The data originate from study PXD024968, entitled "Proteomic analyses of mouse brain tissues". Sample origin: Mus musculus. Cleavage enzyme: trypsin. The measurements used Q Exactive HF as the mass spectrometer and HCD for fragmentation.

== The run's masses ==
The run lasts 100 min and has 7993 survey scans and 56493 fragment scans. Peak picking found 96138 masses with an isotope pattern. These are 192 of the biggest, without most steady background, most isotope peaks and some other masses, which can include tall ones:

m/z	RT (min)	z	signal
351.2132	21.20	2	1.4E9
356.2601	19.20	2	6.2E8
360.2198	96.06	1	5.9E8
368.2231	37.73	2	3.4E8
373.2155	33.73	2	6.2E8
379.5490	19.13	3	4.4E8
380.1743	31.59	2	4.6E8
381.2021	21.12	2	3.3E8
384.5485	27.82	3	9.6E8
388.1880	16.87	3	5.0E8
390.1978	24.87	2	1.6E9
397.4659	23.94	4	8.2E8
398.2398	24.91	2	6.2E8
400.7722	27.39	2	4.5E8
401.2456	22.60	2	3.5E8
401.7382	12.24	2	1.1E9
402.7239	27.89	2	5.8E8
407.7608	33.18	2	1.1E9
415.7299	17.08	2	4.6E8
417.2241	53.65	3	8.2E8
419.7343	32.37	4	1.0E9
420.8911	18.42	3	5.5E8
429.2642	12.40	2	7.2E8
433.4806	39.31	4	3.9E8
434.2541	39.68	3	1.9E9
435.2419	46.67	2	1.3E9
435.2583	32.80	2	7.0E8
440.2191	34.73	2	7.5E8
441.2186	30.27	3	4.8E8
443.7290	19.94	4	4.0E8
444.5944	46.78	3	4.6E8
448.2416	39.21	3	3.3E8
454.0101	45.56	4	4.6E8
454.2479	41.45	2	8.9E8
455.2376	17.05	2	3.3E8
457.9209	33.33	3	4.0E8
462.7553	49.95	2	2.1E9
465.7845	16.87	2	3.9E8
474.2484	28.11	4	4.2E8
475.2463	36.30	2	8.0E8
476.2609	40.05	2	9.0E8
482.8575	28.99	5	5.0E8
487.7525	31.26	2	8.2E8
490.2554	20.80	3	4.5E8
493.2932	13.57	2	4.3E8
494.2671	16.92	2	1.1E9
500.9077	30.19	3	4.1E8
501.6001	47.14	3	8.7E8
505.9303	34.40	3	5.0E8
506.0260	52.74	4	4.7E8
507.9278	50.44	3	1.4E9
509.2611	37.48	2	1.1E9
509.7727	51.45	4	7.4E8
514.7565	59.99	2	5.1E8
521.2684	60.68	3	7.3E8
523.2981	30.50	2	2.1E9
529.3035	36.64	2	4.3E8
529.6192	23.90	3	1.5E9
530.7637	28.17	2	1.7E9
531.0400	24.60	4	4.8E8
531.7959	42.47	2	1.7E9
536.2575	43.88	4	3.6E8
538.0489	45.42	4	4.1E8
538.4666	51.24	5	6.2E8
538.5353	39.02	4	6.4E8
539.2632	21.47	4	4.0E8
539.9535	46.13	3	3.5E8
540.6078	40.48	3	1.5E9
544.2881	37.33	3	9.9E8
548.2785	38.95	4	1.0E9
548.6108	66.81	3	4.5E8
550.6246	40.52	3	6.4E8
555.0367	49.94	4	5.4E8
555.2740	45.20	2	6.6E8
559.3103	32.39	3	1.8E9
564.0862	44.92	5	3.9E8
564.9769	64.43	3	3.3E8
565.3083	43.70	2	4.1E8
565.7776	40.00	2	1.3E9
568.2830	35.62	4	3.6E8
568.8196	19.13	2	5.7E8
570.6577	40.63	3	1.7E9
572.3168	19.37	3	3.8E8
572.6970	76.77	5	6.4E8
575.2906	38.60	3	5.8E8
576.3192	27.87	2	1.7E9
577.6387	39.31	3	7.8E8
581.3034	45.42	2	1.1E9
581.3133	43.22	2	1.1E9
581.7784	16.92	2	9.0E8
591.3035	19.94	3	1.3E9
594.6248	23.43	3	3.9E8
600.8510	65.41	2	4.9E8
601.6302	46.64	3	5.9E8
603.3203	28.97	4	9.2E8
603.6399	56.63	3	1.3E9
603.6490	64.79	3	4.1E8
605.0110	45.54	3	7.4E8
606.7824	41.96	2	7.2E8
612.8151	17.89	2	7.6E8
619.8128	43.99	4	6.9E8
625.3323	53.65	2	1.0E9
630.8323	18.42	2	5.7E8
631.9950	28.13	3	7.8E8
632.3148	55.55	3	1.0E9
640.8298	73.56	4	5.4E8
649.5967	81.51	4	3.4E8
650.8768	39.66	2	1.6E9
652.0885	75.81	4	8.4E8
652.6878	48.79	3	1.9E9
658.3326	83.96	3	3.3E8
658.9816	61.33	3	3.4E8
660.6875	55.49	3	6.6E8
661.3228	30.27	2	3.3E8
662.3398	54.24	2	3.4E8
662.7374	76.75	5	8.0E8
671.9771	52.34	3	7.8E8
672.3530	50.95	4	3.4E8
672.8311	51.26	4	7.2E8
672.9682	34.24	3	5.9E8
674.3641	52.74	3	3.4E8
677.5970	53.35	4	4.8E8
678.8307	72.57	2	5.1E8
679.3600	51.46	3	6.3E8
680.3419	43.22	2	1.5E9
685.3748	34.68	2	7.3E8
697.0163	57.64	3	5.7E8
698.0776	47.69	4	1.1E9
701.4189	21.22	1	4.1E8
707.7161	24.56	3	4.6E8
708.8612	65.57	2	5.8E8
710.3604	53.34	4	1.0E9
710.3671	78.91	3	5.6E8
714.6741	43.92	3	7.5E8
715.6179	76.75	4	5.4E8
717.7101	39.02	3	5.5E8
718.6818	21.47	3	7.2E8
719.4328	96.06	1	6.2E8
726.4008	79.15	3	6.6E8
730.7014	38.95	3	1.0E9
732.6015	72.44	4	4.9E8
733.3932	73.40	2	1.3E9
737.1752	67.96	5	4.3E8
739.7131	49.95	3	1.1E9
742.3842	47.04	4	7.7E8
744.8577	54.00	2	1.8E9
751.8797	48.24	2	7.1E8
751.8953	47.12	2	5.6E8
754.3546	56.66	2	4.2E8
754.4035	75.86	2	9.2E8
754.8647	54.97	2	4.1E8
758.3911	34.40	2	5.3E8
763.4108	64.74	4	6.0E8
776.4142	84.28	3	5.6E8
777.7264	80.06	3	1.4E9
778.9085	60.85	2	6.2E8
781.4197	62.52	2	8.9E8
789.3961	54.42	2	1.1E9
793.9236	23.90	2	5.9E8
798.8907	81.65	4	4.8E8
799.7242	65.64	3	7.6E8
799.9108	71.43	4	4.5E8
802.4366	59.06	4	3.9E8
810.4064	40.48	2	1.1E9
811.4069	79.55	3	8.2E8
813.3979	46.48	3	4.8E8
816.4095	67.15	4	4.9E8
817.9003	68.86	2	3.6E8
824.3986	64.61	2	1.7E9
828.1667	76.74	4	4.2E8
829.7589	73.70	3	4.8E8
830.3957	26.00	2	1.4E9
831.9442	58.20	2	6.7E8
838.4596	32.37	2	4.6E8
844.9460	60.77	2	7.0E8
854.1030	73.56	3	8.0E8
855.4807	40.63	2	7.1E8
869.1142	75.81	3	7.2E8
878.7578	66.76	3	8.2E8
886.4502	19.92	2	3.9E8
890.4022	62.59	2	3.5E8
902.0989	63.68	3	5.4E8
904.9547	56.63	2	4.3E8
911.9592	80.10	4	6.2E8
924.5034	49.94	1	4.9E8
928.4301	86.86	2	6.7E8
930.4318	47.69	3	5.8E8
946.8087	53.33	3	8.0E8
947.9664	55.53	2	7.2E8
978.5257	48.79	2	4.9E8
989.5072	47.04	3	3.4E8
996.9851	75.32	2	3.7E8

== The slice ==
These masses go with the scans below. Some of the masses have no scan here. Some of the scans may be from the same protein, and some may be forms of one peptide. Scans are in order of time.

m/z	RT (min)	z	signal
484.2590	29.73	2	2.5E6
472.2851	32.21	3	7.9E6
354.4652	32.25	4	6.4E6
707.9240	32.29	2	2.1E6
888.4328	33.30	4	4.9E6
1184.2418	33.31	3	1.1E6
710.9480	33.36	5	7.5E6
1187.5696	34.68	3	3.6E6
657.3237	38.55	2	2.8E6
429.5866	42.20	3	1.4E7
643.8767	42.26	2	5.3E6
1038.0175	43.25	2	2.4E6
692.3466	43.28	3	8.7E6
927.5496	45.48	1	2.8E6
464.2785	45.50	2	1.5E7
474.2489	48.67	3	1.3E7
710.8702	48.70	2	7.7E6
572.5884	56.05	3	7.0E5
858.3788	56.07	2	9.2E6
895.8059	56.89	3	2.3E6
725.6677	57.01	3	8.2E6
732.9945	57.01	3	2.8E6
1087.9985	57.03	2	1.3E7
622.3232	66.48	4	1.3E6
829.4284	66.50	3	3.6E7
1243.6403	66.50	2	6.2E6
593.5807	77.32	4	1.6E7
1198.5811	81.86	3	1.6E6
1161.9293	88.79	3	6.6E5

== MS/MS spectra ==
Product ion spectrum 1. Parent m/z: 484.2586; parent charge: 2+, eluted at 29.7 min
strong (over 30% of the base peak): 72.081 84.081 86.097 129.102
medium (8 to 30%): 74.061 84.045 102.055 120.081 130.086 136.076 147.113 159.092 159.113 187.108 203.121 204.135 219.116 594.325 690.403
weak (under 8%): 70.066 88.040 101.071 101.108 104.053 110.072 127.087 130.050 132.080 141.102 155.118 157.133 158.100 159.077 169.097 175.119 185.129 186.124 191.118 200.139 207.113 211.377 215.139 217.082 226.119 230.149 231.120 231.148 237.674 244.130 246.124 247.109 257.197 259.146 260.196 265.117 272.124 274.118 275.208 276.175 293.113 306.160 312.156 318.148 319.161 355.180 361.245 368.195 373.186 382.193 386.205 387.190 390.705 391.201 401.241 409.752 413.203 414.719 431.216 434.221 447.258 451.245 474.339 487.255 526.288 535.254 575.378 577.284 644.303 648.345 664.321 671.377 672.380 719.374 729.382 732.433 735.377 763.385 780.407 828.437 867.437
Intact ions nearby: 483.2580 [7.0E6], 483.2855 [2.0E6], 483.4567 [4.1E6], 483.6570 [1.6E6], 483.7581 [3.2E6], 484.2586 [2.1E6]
Ion assignments: 72.081 = imm(V); 84.081 = imm(K-NH3); 88.040 = imm(D); 101.108 = imm(K); 120.081 = imm(F); 129.102 = y(1)-H2O; 130.086 = y(1)-NH3; 147.113 = y(1); 159.092 = imm(W); 159.113 = a(2); 169.097 = b(2)-H2O; 186.124 = y(2)-H2O; 187.108 = b(2); 204.135 = y(2); 319.161 = y(3); 355.180 = b(3)-H2O; 373.186 = b(3); 382.193 = b(6)^2; 390.705 = y(6)^2; 434.221 = y(7)^2; 447.258 = y(4); 594.325 = y(5); 648.345 = b(5); 763.385 = b(6); 780.407 = y(6); 867.437 = y(7)
Top candidate: VSWFKDGK as its M+1 isotope (confidence 99%)
From: Titin (Ttn, A2ASS6)

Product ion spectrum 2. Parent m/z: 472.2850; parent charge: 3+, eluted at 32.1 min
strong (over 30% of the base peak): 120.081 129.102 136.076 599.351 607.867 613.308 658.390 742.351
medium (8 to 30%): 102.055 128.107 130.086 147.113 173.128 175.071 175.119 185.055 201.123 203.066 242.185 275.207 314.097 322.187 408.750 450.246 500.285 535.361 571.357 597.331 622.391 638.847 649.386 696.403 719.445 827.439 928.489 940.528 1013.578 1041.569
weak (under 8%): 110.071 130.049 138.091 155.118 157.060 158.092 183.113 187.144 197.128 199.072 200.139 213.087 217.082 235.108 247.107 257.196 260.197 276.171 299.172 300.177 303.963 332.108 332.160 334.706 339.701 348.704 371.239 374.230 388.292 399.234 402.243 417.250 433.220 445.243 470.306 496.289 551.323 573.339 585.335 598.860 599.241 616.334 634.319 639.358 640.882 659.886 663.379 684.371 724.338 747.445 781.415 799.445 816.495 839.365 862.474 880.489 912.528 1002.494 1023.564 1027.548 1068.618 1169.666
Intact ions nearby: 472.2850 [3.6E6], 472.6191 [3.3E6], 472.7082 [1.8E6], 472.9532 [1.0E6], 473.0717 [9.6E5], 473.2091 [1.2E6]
Ion assignments: 102.055 = imm(E); 120.081 = imm(F); 129.102 = y(1)-H2O; 130.086 = y(1)-NH3; 147.113 = y(1); 173.128 = a(2); 183.113 = b(2)-H2O; 201.123 = b(2); 257.196 = y(2)-H2O; 275.207 = y(2); 300.177 = b(5)^2; 332.160 = internal-PSF; 339.701 = b(6)-H2O^2; 348.704 = b(6)^2; 371.239 = internal-TLR; 388.292 = y(3); 399.234 = internal-LRE; 408.750 = y(7)^2; 445.243 = internal-PSFI; 470.306 = b(4); 496.289 = internal-LREP; 500.285 = internal-TLRE; 535.361 = y(4); 551.323 = y(9)^2; 571.357 = a(5); 573.339 = internal-PSFIK; 598.860 = y(10)-H2O^2; 599.351 = b(5); 607.867 = y(10)^2; 622.391 = y(5); 649.386 = y(11)-H2O^2; 658.390 = y(11)^2; 696.403 = b(6); 719.445 = y(6); 816.495 = y(7); 862.474 = b(8)-H2O; 880.489 = b(8); 1027.548 = b(9)
Top candidate: VTLREPPSFIKK (confidence 99%)
From: Titin (Ttn, A2ASS6)

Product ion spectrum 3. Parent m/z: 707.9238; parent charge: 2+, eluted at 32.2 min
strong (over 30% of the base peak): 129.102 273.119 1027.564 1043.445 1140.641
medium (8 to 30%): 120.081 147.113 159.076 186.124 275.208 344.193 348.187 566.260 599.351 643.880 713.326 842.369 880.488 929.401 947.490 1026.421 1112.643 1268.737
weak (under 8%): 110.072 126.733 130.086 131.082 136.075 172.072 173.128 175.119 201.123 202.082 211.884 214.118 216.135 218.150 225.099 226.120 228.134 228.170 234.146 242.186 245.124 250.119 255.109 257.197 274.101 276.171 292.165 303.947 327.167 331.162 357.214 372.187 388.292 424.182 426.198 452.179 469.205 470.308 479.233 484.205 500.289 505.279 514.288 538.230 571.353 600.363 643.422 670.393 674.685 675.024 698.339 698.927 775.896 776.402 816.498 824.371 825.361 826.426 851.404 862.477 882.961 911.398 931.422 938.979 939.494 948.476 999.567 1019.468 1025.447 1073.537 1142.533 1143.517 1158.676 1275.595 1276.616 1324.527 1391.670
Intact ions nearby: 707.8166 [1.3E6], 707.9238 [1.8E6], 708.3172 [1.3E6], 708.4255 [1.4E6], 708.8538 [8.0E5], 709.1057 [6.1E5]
The same neutral mass as scan 2, in a different charge state and at about the same time. Shared peaks include scan 2's b(4), b(5), b(8), b(9), y(1), y(2), y(3) and y(7).
Ion assignments: 120.081 = imm(F); 129.102 = y(1)-H2O; 130.086 = y(1)-NH3; 147.113 = y(1); 173.128 = a(2); 201.123 = b(2); 257.197 = y(2)-H2O; 275.208 = y(2); 388.292 = y(3); 470.308 = b(4); 505.279 = b(9)-H2O^2; 571.353 = a(5); 599.351 = b(5); 670.393 = internal-PPSFIK; 816.498 = y(7); 862.477 = b(8)-H2O; 880.488 = b(8); 999.567 = a(9); 1027.564 = b(9); 1112.643 = a(10); 1140.641 = b(10); 1268.737 = b(11)
Top candidate: VTLREPPSFIKK (confidence 99%)
From: Titin (Ttn, A2ASS6)
Looks chimeric with: TGNVNSEFSMNSK/2 at m/z 707.82, with 159.076 = b(2); 234.146 = y(2); 273.119 = b(3); 348.187 = y(3); 372.187 = b(4); 566.260 = y(5); 713.326 = y(6); 842.369 = y(7); 929.401 = y(8); 1043.445 = y(9)

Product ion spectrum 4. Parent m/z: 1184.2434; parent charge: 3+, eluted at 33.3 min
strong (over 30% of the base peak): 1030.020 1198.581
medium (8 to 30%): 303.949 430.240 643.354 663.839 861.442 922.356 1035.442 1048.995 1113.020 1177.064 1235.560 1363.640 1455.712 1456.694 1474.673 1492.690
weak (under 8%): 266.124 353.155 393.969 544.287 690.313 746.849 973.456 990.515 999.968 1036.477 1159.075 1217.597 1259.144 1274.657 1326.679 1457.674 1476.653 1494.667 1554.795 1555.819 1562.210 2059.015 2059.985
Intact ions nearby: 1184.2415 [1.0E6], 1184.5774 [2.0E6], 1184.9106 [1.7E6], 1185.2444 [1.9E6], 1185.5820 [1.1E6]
Ion assignments: 266.124 = b(3); 353.155 = b(4); 430.240 = y(4); 544.287 = y(5); 643.354 = y(6); 663.839 = y(12)^2; 746.849 = b(14)^2; 922.356 = b(9); 973.456 = y(9); 1030.020 = y(18)^2; 1035.442 = b(10); 1113.020 = b(20)^2; 1177.064 = b(21)^2; 1198.581 = y(11); 1235.560 = b(12); 1326.679 = y(12); 1363.640 = b(13); 1455.712 = y(13); 1474.673 = b(14)-H2O; 1492.690 = b(14); 1554.795 = y(14); 2059.015 = y(18)
Top candidate: AGHSQC[Carbamidomethyl]SGHLTVKEPPYFVEKPQSQDVNPGTR (confidence 90%)
From: Titin (Ttn, A2ASS6)

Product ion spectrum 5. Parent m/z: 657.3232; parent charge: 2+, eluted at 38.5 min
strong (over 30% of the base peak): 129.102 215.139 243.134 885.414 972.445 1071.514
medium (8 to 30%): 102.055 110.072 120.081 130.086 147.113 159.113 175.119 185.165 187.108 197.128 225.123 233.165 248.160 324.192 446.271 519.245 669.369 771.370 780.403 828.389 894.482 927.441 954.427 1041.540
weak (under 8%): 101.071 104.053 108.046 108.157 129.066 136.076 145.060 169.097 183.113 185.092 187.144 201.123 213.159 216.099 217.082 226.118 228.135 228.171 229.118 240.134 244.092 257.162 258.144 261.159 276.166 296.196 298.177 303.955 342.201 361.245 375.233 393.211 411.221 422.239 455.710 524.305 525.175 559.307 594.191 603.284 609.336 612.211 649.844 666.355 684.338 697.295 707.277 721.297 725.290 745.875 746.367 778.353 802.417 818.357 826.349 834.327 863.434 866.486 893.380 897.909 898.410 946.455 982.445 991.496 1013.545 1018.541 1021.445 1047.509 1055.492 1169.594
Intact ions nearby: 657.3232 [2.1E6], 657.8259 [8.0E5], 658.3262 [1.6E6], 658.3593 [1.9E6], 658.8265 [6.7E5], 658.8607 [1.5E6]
Ion assignments: 102.055 = a(1); 129.102 = y(1)-H2O; 130.086 = y(1)-NH3; 136.076 = imm(Y); 145.060 = internal-SG; 147.113 = y(1); 159.113 = internal-VS-CO; 169.097 = internal-VS-H2O; 185.165 = internal-LV-CO; 187.108 = internal-VS; 213.159 = internal-LV; 215.139 = a(2); 225.123 = b(2)-H2O; 243.134 = b(2); 248.160 = y(2); 324.192 = b(3)-H2O; 342.201 = b(3); 361.245 = y(3); 411.221 = b(4)-H2O; 524.305 = y(4); 684.338 = y(5); 771.370 = y(6); 828.389 = y(7); 885.414 = y(8); 954.427 = y(9)-H2O; 972.445 = y(9); 1071.514 = y(10)
Top candidate: ELVSGGSC[Carbamidomethyl]YITK (confidence 99%)
From: Titin (Ttn, A2ASS6)

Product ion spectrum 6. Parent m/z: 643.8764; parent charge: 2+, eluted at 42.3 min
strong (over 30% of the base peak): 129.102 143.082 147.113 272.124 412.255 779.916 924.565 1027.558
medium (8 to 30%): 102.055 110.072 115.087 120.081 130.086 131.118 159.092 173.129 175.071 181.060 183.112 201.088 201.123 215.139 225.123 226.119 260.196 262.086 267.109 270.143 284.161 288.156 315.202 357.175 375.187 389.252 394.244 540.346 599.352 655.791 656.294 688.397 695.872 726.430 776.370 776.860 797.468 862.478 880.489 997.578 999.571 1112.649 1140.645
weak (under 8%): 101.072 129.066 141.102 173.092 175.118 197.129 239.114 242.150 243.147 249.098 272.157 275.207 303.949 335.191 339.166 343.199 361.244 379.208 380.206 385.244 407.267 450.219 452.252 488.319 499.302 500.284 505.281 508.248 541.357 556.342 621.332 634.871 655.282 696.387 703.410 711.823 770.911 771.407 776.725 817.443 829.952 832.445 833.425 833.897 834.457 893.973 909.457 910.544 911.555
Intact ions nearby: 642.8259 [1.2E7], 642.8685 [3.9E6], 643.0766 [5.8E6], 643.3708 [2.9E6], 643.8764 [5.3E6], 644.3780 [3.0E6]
Against scan 3, this peptide measures about 128.09 Da lighter. Shared peaks include scan 3's b(2), b(5), b(8), b(9), b(10) and y(1). Shifted by that mass: scan 3's y(3) to 260.196 (y(2) here), y(7) to 688.397 (y(6) here).
Ion assignments: 102.055 = imm(E); 120.081 = imm(F); 129.102 = y(1)-H2O; 130.086 = y(1)-NH3; 147.113 = y(1); 173.129 = a(2); 183.112 = b(2)-H2O; 201.123 = b(2); 260.196 = y(2); 389.252 = y(3)-H2O; 407.267 = y(3); 500.284 = internal-TLRE; 505.281 = b(9)-H2O^2; 599.352 = b(5); 634.871 = precursor-H2O^2; 688.397 = y(6); 817.443 = y(7); 862.478 = b(8)-H2O; 880.489 = b(8); 1027.558 = b(9); 1112.649 = a(10); 1140.645 = b(10)
Top candidate: VTLREPPSFIK (confidence 99%)
From: Titin (Ttn, A2ASS6)

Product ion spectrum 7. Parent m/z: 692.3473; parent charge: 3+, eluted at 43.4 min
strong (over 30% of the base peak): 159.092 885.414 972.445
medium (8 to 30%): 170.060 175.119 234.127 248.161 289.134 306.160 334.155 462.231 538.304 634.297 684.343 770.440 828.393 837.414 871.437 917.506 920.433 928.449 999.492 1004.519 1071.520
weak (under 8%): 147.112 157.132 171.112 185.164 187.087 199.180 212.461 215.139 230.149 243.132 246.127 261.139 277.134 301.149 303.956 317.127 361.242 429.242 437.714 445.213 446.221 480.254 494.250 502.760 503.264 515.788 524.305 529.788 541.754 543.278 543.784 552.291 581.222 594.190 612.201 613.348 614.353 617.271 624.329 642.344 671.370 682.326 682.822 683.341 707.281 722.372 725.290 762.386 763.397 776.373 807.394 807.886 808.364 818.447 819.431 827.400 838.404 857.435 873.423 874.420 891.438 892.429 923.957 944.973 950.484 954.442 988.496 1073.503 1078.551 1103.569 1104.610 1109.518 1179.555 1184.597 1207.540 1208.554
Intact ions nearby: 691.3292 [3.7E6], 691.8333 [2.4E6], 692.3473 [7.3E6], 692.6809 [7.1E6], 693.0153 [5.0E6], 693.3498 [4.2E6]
Relative to scan 5, this peptide measures about 761.39 Da heavier. Shared peaks include scan 5's y(2), y(3), y(4), y(5), y(7), y(8), y(9) and y(10). Shifted by that mass: that scan's b(2) to 1004.519 (b(8) here), b(3) to 1103.569 (b(9) here).
Ion assignments: 147.112 = y(1); 159.092 = imm(W); 215.139 = internal-IT; 230.149 = y(2)-H2O; 243.132 = internal-EL; 248.161 = y(2); 301.149 = internal-KGD; 306.160 = a(2); 334.155 = b(2); 361.242 = y(3); 429.242 = internal-KGDK; 437.714 = b(7)-NH3^2; 446.221 = b(7)^2; 494.250 = b(8)-NH3^2; 502.760 = b(8)^2; 503.264 = b(8)^2+i; 524.305 = y(4); 543.784 = b(9)-NH3^2; 552.291 = b(9)^2; 617.271 = b(5)-NH3; 624.329 = b(11)^2; 634.297 = b(5); 684.343 = y(5); 762.386 = b(6); 776.373 = b(14)^2; 807.394 = y(15)^2; 828.393 = y(7); 871.437 = y(16)^2; 873.423 = b(7)-H2O; 874.420 = b(7)-NH3; 885.414 = y(8); 891.438 = b(7); 944.973 = y(17)^2; 954.442 = y(9)-H2O; 972.445 = y(9); 1004.519 = b(8); 1071.520 = y(10); 1103.569 = b(9); 1184.597 = y(11)
Top candidate: WFKGDKELVSGGSC[Carbamidomethyl]YITK (confidence 99%)
From: Titin (Ttn, A2ASS6)
Looks chimeric with: TRYTVTDLQAGEEYKFR/3 at m/z 693.01, with 175.119 = y(1); 613.348 = y(4); 837.414 = b(7); 928.449 = y(7); 999.492 = y(8); 1078.551 = b(9)

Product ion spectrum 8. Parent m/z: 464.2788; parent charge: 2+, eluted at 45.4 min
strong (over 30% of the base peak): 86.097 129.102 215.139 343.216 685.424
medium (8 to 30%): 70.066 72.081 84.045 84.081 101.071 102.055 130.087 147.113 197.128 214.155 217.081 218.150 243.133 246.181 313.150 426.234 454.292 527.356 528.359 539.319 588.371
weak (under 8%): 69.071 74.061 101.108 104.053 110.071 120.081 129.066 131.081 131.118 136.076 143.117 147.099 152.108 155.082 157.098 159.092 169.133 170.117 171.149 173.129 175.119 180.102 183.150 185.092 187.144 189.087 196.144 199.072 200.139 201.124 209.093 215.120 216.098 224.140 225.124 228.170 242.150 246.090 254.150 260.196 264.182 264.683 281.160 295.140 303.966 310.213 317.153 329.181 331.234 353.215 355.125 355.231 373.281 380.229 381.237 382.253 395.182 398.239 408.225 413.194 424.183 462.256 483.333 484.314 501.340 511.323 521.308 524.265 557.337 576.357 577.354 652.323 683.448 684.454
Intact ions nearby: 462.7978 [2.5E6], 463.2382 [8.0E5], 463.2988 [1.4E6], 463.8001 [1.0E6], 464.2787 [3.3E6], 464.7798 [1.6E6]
Ion assignments: 70.066 = imm(P); 84.045 = imm(E-H2O); 84.081 = imm(K-NH3); 86.097 = imm(L/I); 101.071 = imm(Q); 101.108 = imm(K); 102.055 = imm(E); 129.102 = y(1)-H2O; 130.087 = y(1)-NH3; 147.113 = y(1); 157.098 = internal-PS-CO; 185.092 = internal-PS; 215.139 = a(2); 216.098 = internal-SQ; 225.124 = b(2)-H2O; 243.133 = b(2); 260.196 = y(2); 295.140 = internal-PSQ-H2O; 313.150 = internal-PSQ; 329.181 = internal-SQL; 343.216 = y(6)^2; 355.231 = internal-QLL; 373.281 = y(3); 426.234 = internal-PSQL; 484.314 = y(4)-NH3; 501.340 = y(4); 539.319 = internal-PSQLL; 588.371 = y(5); 685.424 = y(6)
Top candidate: LEPSQLLK (confidence 99%)
From: Titin (Ttn, A2ASS6)
Looks chimeric with: QLGVPVIAK/2 at m/z 462.80, with 218.150 = y(2); 242.150 = b(2); 331.234 = y(3); 398.239 = b(4); 527.356 = y(5); 683.448 = y(7)

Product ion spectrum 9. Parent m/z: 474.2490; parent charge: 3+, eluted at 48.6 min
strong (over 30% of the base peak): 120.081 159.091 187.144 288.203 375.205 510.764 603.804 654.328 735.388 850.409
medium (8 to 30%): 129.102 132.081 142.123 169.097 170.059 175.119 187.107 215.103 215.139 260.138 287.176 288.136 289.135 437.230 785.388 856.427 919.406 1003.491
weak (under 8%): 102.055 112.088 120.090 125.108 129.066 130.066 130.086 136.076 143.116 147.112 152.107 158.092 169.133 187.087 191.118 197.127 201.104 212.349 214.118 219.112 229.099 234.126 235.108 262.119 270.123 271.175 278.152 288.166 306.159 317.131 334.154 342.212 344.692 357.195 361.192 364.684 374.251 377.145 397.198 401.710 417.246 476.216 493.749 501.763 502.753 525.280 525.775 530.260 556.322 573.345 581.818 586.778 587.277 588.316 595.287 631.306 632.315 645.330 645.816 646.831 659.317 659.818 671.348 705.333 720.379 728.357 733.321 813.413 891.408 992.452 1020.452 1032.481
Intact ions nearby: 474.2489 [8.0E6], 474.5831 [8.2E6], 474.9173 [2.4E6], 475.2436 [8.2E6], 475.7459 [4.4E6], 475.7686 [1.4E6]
Ion assignments: 102.055 = imm(E); 112.088 = imm(R-NH3); 120.081 = imm(F); 158.092 = y(1)-NH3; 159.091 = imm(W); 175.119 = y(1); 187.144 = a(2); 191.118 = internal-FA-CO; 197.127 = b(2)-H2O; 215.139 = b(2); 219.112 = internal-FA; 260.138 = internal-TW-CO; 270.123 = internal-TW-H2O; 271.175 = y(2)-NH3; 287.176 = y(4)^2; 288.136 = internal-TW; 288.203 = y(2); 306.159 = internal-WF-CO; 334.154 = internal-WF; 344.692 = y(5)^2; 401.710 = y(6)^2; 417.246 = y(3); 437.230 = y(7)^2; 493.749 = b(8)-H2O^2; 501.763 = y(8)-H2O^2; 502.753 = b(8)^2; 510.764 = y(8)^2; 556.322 = y(4)-NH3; 573.345 = y(4); 595.287 = y(9)-NH3^2; 603.804 = y(9)^2; 645.816 = y(10)-NH3^2; 654.328 = y(10)^2; 671.348 = y(5)-NH3; 785.388 = y(6)-NH3; 856.427 = y(7)-NH3; 1003.491 = y(8)-NH3
Top candidate: ITWFANDRELR (confidence 99%)
From: Titin (Ttn, A2ASS6)
Looks chimeric with: VDFNVPMK/2 at m/z 475.24, with 147.112 = y(1); 215.103 = b(2); 278.152 = y(2); 375.205 = y(3); 476.216 = b(4); 588.316 = y(5); 735.388 = y(6); 850.409 = y(7)

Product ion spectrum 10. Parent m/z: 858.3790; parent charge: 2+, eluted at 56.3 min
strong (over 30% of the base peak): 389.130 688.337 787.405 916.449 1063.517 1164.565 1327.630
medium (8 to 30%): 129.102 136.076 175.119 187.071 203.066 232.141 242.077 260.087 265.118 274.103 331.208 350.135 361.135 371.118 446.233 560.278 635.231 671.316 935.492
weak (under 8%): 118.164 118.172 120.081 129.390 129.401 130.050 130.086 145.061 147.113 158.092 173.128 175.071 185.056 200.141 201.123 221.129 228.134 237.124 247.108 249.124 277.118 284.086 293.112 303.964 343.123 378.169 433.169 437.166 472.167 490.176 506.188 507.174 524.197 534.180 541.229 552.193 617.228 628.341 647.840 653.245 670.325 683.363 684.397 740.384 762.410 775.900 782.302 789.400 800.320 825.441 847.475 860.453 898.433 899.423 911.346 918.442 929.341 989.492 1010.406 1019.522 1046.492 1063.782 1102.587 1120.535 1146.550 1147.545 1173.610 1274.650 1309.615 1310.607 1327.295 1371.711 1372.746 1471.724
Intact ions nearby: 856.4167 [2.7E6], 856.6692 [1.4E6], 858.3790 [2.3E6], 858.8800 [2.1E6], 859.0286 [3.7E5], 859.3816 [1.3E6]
Ion assignments: 120.081 = imm(F); 136.076 = imm(Y); 145.061 = internal-SG; 158.092 = y(1)-NH3; 175.071 = a(2); 175.119 = y(1); 185.056 = b(2)-H2O; 187.071 = internal-GE; 200.141 = internal-VQ-CO; 203.066 = b(2); 221.129 = internal-TF-CO; 228.134 = internal-VQ; 232.141 = y(2); 237.124 = internal-YT-CO; 242.077 = b(3)-H2O; 247.108 = internal-YT-H2O; 249.124 = internal-TF; 260.087 = b(3); 265.118 = internal-YT; 274.103 = internal-SGE; 277.118 = internal-FE; 293.112 = internal-EY; 331.208 = y(3); 350.135 = internal-GEY; 361.135 = a(4); 371.118 = b(4)-H2O; 389.130 = b(4); 437.166 = internal-SGEY; 446.233 = y(4); 524.197 = a(5); 534.180 = b(5)-H2O; 541.229 = internal-EYTF; 552.193 = b(5); 560.278 = y(5); 635.231 = b(6)-H2O; 653.245 = b(6); 670.325 = y(6)-H2O; 671.316 = y(6)-NH3; 688.337 = y(6); 782.302 = b(7)-H2O; 787.405 = y(7); 898.433 = y(8)-H2O; 899.423 = y(8)-NH3; 911.346 = b(8)-H2O; 916.449 = y(8); 1010.406 = b(9)-H2O; 1046.492 = y(9)-NH3; 1063.517 = y(9); 1146.550 = y(10)-H2O; 1147.545 = y(10)-NH3; 1164.565 = y(10); 1309.615 = y(11)-H2O; 1310.607 = y(11)-NH3; 1327.630 = y(11)
Top candidate: DSGEYTFEVQNDVGR (confidence 99%)
From: Titin (Ttn, A2ASS6)

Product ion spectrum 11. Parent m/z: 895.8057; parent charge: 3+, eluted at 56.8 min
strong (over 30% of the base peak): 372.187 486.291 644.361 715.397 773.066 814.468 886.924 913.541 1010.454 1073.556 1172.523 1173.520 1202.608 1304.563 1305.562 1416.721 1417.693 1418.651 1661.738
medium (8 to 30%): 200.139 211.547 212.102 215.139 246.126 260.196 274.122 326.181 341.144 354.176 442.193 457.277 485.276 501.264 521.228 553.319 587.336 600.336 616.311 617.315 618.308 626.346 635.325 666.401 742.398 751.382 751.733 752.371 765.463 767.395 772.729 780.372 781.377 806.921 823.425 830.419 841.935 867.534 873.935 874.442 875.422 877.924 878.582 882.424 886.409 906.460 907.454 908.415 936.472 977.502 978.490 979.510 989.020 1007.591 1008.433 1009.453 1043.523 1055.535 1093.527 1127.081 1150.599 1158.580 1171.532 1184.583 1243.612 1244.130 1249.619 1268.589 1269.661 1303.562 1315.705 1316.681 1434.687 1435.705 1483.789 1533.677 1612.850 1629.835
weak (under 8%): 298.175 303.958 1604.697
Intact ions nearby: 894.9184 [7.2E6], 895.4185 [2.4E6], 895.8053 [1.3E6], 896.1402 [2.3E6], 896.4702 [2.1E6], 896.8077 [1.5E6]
Ion assignments: 200.139 = b(2); 215.139 = internal-TL; 260.196 = y(2); 298.175 = internal-PVT; 457.277 = y(9)^2; 486.291 = y(4); 501.264 = b(5); 587.336 = y(5); 600.336 = b(6); 626.346 = y(6)-H2O; 644.361 = y(6); 715.397 = y(7); 742.398 = b(14)^2; 806.921 = b(15)^2; 814.468 = y(8); 830.419 = b(8); 877.924 = b(16)-H2O^2; 886.924 = b(16)^2; 913.541 = y(9); 936.472 = b(17)^2; 977.502 = b(18)-NH3^2; 1043.523 = y(19)^2; 1055.535 = b(10)-H2O; 1073.556 = b(10); 1150.599 = y(21)^2; 1184.583 = y(11)-H2O; 1202.608 = y(11); 1269.661 = b(12); 1315.705 = y(12); 1416.721 = y(13); 1483.789 = b(14); 1612.850 = b(15)
Top candidate: AKSVDVTEKDPVTLEC[Carbamidomethyl]VVAGTPELK (confidence 99%)
From: Titin (Ttn, A2ASS6)

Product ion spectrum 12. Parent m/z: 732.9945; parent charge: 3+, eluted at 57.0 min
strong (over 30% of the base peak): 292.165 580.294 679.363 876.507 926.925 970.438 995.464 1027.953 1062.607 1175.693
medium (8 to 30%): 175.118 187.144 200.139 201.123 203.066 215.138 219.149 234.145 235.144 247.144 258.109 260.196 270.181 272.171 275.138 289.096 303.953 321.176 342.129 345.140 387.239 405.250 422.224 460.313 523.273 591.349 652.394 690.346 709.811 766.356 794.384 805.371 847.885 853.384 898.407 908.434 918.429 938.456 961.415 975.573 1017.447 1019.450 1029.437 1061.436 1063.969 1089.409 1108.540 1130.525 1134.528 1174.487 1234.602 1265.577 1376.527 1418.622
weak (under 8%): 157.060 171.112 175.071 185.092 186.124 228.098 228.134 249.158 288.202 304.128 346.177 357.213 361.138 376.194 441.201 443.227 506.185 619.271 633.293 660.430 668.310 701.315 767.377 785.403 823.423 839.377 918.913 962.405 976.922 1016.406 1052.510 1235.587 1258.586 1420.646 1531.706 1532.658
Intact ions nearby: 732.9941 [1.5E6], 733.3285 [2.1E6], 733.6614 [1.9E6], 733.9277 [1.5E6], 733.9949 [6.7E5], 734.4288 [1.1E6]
Ion assignments: no ion series assigned
Top candidate: no confident match

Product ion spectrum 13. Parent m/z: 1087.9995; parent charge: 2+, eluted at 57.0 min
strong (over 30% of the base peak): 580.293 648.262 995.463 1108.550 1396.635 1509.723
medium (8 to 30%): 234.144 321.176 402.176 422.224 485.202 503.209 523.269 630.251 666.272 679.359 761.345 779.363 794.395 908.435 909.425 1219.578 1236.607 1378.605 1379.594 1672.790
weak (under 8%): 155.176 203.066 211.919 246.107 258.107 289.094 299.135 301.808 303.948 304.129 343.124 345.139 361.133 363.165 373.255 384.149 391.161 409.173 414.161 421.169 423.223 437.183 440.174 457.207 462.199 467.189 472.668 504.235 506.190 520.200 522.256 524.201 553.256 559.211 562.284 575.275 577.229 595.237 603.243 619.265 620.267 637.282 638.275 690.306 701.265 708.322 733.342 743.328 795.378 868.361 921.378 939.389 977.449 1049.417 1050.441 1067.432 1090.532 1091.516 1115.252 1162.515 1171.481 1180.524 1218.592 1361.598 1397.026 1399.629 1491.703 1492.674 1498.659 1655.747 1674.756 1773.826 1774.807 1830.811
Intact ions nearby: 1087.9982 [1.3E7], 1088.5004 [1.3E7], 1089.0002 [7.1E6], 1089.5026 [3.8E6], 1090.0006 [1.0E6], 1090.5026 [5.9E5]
Ion assignments: 203.066 = internal-DS; 234.144 = y(2); 246.107 = internal-SGT; 258.107 = b(3); 289.094 = internal-C[Carbamidomethyl]Q; 321.176 = y(3); 345.139 = b(4); 361.133 = internal-DSGT; 384.149 = b(5)-H2O; 409.173 = internal-SGTY; 422.224 = y(4); 437.183 = internal-YIC[Carbamidomethyl]; 485.202 = b(6)-H2O; 503.209 = b(6); 523.269 = y(5); 562.284 = y(6)-H2O; 580.293 = y(6); 638.275 = a(7); 648.262 = b(7)-H2O; 666.272 = b(7); 679.359 = y(7); 690.306 = y(13)-NH3^2; 761.345 = b(8)-H2O; 779.363 = b(8); 794.395 = y(8); 908.435 = y(9); 921.378 = b(9)-H2O; 939.389 = b(9); 977.449 = y(10)-H2O; 995.463 = y(10); 1049.417 = b(10)-H2O; 1067.432 = b(10); 1090.532 = y(11)-H2O; 1091.516 = y(11)-NH3; 1108.550 = y(11); 1162.515 = b(11)-H2O; 1180.524 = b(11); 1218.592 = y(12)-H2O; 1219.578 = y(12)-NH3; 1236.607 = y(12); 1378.605 = y(13)-H2O; 1379.594 = y(13)-NH3; 1396.635 = y(13); 1491.703 = y(14)-H2O; 1492.674 = y(14)-NH3; 1509.723 = y(14); 1655.747 = y(15)-NH3; 1672.790 = y(15); 1773.826 = y(16)
Top candidate: AADSGTYIC[Carbamidomethyl]QLSNDVGTTSSK (confidence 99%)
From: Titin (Ttn, A2ASS6)

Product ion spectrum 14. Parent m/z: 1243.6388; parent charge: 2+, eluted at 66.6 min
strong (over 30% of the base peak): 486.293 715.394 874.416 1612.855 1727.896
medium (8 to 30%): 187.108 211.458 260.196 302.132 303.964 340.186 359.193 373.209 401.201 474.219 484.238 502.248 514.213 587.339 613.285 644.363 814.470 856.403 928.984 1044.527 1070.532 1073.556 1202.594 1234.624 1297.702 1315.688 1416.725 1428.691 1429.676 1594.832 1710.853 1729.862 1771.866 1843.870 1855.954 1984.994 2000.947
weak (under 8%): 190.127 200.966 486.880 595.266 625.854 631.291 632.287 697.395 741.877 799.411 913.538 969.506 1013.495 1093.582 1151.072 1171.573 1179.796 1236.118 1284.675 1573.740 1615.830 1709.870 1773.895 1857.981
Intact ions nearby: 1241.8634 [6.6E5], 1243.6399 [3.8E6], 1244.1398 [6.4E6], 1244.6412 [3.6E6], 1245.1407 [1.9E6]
Compared with scan 11, the neutral mass is about 199.13 Da lighter. Shared peaks include that scan's y(5), y(6), y(7), y(8), y(9), y(11), y(12) and y(13). Moved by the same mass: that scan's b(5) to 302.132 (b(3) here), b(6) to 401.201 (b(4) here), b(8) to 631.291 (b(6) here), b(10) to 874.416 (b(8) here), b(12) to 1070.532 (b(10) here).
Ion assignments: 187.108 = b(2); 260.196 = y(2); 302.132 = b(3); 340.186 = internal-PEL; 359.193 = internal-TEK; 373.209 = a(4); 401.201 = b(4); 474.219 = internal-TEKD; 484.238 = b(5)-H2O; 486.293 = y(4); 502.248 = b(5); 587.339 = y(5); 613.285 = b(6)-H2O; 631.291 = b(6); 644.363 = y(6); 697.395 = y(7)-H2O; 715.394 = y(7); 814.470 = y(8); 856.403 = b(8)-H2O; 874.416 = b(8); 913.538 = y(9); 1070.532 = b(10); 1073.556 = y(10); 1171.573 = b(11); 1202.594 = y(11); 1234.624 = precursor-H2O^2; 1284.675 = b(12); 1297.702 = y(12)-H2O; 1315.688 = y(12); 1416.725 = y(13); 1573.740 = b(14); 1594.832 = y(15)-H2O; 1612.855 = y(15); 1709.870 = y(16)-H2O; 1710.853 = y(16)-NH3; 1727.896 = y(16); 1771.866 = b(16); 1855.954 = y(17); 1984.994 = y(18); 2000.947 = b(19)
Top candidate: SVDVTEKDPVTLEC[Carbamidomethyl]VVAGTPELK (confidence 99%)
From: Titin (Ttn, A2ASS6)

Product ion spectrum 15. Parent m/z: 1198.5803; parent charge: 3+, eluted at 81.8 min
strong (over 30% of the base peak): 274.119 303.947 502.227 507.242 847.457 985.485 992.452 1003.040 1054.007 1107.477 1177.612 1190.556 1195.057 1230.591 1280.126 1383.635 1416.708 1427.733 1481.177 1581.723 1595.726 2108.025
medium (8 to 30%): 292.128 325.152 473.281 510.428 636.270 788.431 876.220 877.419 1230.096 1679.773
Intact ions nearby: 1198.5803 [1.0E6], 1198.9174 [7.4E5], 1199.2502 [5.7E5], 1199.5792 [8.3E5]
Ion assignments: 274.119 = b(3)-H2O; 292.128 = b(3); 502.227 = b(5)-H2O; 507.242 = y(5); 877.419 = y(8); 992.452 = y(9); 1107.477 = y(10); 1195.057 = y(21)^2; 1230.591 = y(22)^2; 1280.126 = y(23)^2; 1481.177 = y(26)^2; 1679.773 = y(14)-H2O; 2108.025 = y(18)
Top candidate: GSFIDLEC[Carbamidomethyl]IVAGSHPISIQ[Deamidated]WFKDDQEISASDK (confidence 45%) or GSFIDLEC[Carbamidomethyl]IVAGSHPISIQWFKDDQEISASDK as its M+1 isotope (confidence 10%)
The 1 Da shift has two readings: isotope or deamidation.
From: Titin (Ttn, A2ASS6), if the peptide is right

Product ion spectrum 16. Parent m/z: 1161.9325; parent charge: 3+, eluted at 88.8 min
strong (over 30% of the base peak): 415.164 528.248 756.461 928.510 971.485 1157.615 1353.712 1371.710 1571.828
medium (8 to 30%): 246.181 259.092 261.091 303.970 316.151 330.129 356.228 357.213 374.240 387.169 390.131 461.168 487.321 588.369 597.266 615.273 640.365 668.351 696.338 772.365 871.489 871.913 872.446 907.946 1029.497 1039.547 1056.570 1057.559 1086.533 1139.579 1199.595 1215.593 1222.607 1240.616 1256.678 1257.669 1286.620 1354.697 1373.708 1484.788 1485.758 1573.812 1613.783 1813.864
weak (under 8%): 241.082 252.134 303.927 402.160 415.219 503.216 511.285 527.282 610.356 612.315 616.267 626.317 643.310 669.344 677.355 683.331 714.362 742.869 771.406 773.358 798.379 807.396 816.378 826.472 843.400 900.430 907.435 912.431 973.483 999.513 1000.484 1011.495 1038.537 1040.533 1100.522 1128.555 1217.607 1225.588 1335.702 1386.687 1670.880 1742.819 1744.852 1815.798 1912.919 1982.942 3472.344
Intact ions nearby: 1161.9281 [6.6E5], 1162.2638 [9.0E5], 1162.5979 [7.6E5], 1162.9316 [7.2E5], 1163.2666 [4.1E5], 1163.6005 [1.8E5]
Ion assignments: 241.082 = internal-EE-H2O; 246.181 = y(2); 259.092 = internal-EE; 261.091 = internal-ME; 316.151 = internal-SID; 330.129 = internal-EEA; 356.228 = y(3)-H2O; 357.213 = y(3)-NH3; 374.240 = y(3); 387.169 = a(4); 390.131 = internal-MEE; 402.160 = internal-TQGD; 415.164 = b(4); 415.219 = internal-VSID; 461.168 = internal-MEEA; 487.321 = y(4); 503.216 = internal-IMEE; 511.285 = internal-PATLQ; 528.248 = b(5); 588.369 = y(5); 597.266 = b(6)-H2O; 610.356 = internal-PATLQV; 615.273 = b(6); 643.310 = internal-PATIME; 668.351 = b(13)-H2O^2; 677.355 = b(13)^2; 696.338 = b(7)-H2O; 742.869 = b(14)^2; 756.461 = y(7); 798.379 = b(15)-H2O^2; 807.396 = b(15)^2; 871.489 = y(8); 871.913 = b(16)^2; 907.435 = b(17)^2; 928.510 = y(9); 971.485 = b(9); 1000.484 = b(19)^2; 1039.547 = y(10)-NH3; 1056.570 = y(10); 1139.579 = b(11); 1157.615 = y(11); 1199.595 = y(23)-H2O^2; 1222.607 = b(12)-H2O; 1240.616 = b(12); 1256.678 = y(12); 1335.702 = b(13)-H2O; 1353.712 = b(13); 1354.697 = y(13)-NH3; 1371.710 = y(13); 1484.788 = y(14); 1571.828 = y(15); 1613.783 = b(15); 1670.880 = y(16); 1742.819 = b(16); 1813.864 = b(17); 1912.919 = b(18); 1982.942 = b(19)-NH3
Top candidate: C[Pyro-carbamidomethyl]SALLSVKEPATIMEEAVSIDVTQGDPATLQVK (confidence 70%)
From: Titin (Ttn, A2ASS6), if the peptide is right

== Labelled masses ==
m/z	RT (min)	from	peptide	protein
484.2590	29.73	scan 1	VSWFKDGK as its M+1 isotope	Ttn
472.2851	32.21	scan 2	VTLREPPSFIKK	Ttn
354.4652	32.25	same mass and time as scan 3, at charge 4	VTLREPPSFIKK	Ttn
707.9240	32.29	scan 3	VTLREPPSFIKK	Ttn
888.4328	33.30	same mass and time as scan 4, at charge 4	AGHSQC[Carbamidomethyl]SGHLTVKEPPYFVEKPQSQDVNPGTR	Ttn
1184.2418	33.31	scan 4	AGHSQC[Carbamidomethyl]SGHLTVKEPPYFVEKPQSQDVNPGTR	Ttn
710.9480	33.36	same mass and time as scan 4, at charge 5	AGHSQC[Carbamidomethyl]SGHLTVKEPPYFVEKPQSQDVNPGTR	Ttn
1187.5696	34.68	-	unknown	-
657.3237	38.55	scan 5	ELVSGGSC[Carbamidomethyl]YITK	Ttn
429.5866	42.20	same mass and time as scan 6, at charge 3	VTLREPPSFIK	Ttn
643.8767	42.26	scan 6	VTLREPPSFIK	Ttn
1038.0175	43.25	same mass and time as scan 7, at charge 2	WFKGDKELVSGGSC[Carbamidomethyl]YITK	Ttn
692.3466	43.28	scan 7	WFKGDKELVSGGSC[Carbamidomethyl]YITK	Ttn
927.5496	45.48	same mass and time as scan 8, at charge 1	LEPSQLLK	Ttn
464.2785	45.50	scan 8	LEPSQLLK	Ttn
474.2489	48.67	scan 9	ITWFANDRELR	Ttn
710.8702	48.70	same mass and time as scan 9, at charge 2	ITWFANDRELR	Ttn
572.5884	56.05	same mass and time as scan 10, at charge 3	DSGEYTFEVQNDVGR	Ttn
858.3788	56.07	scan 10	DSGEYTFEVQNDVGR	Ttn
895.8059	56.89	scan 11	AKSVDVTEKDPVTLEC[Carbamidomethyl]VVAGTPELK	Ttn
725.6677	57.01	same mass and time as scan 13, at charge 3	AADSGTYIC[Carbamidomethyl]QLSNDVGTTSSK	Ttn
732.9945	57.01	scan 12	unknown	-
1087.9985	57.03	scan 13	AADSGTYIC[Carbamidomethyl]QLSNDVGTTSSK	Ttn
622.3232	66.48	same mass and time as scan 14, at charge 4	SVDVTEKDPVTLEC[Carbamidomethyl]VVAGTPELK	Ttn
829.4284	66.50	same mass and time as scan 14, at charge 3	SVDVTEKDPVTLEC[Carbamidomethyl]VVAGTPELK	Ttn
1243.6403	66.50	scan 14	SVDVTEKDPVTLEC[Carbamidomethyl]VVAGTPELK	Ttn
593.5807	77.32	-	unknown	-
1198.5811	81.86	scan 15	GSFIDLEC[Carbamidomethyl]IVAGSHPISIQ[Deamidated]WFKDDQEISASDK (only a guess)	Ttn, if the peptide is right
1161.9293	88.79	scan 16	C[Pyro-carbamidomethyl]SALLSVKEPATIMEEAVSIDVTQGDPATLQVK (uncertain)	Ttn, if the peptide is right

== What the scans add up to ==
- Scans 1, 2, 3, 4, 5, 6, 7, 8, 9, 10, 11, 13 and 14: 12 peptides of Titin (Ttn, A2ASS6). These scans cover residues 5032-5039, 5127-5144, 5193-5200, 5219-5229, 5368-5379, 5533-5547, 5641-5672, 5720-5740 and 6035-6059 of its 35213 residues. Scans 15 and 16 may belong here too.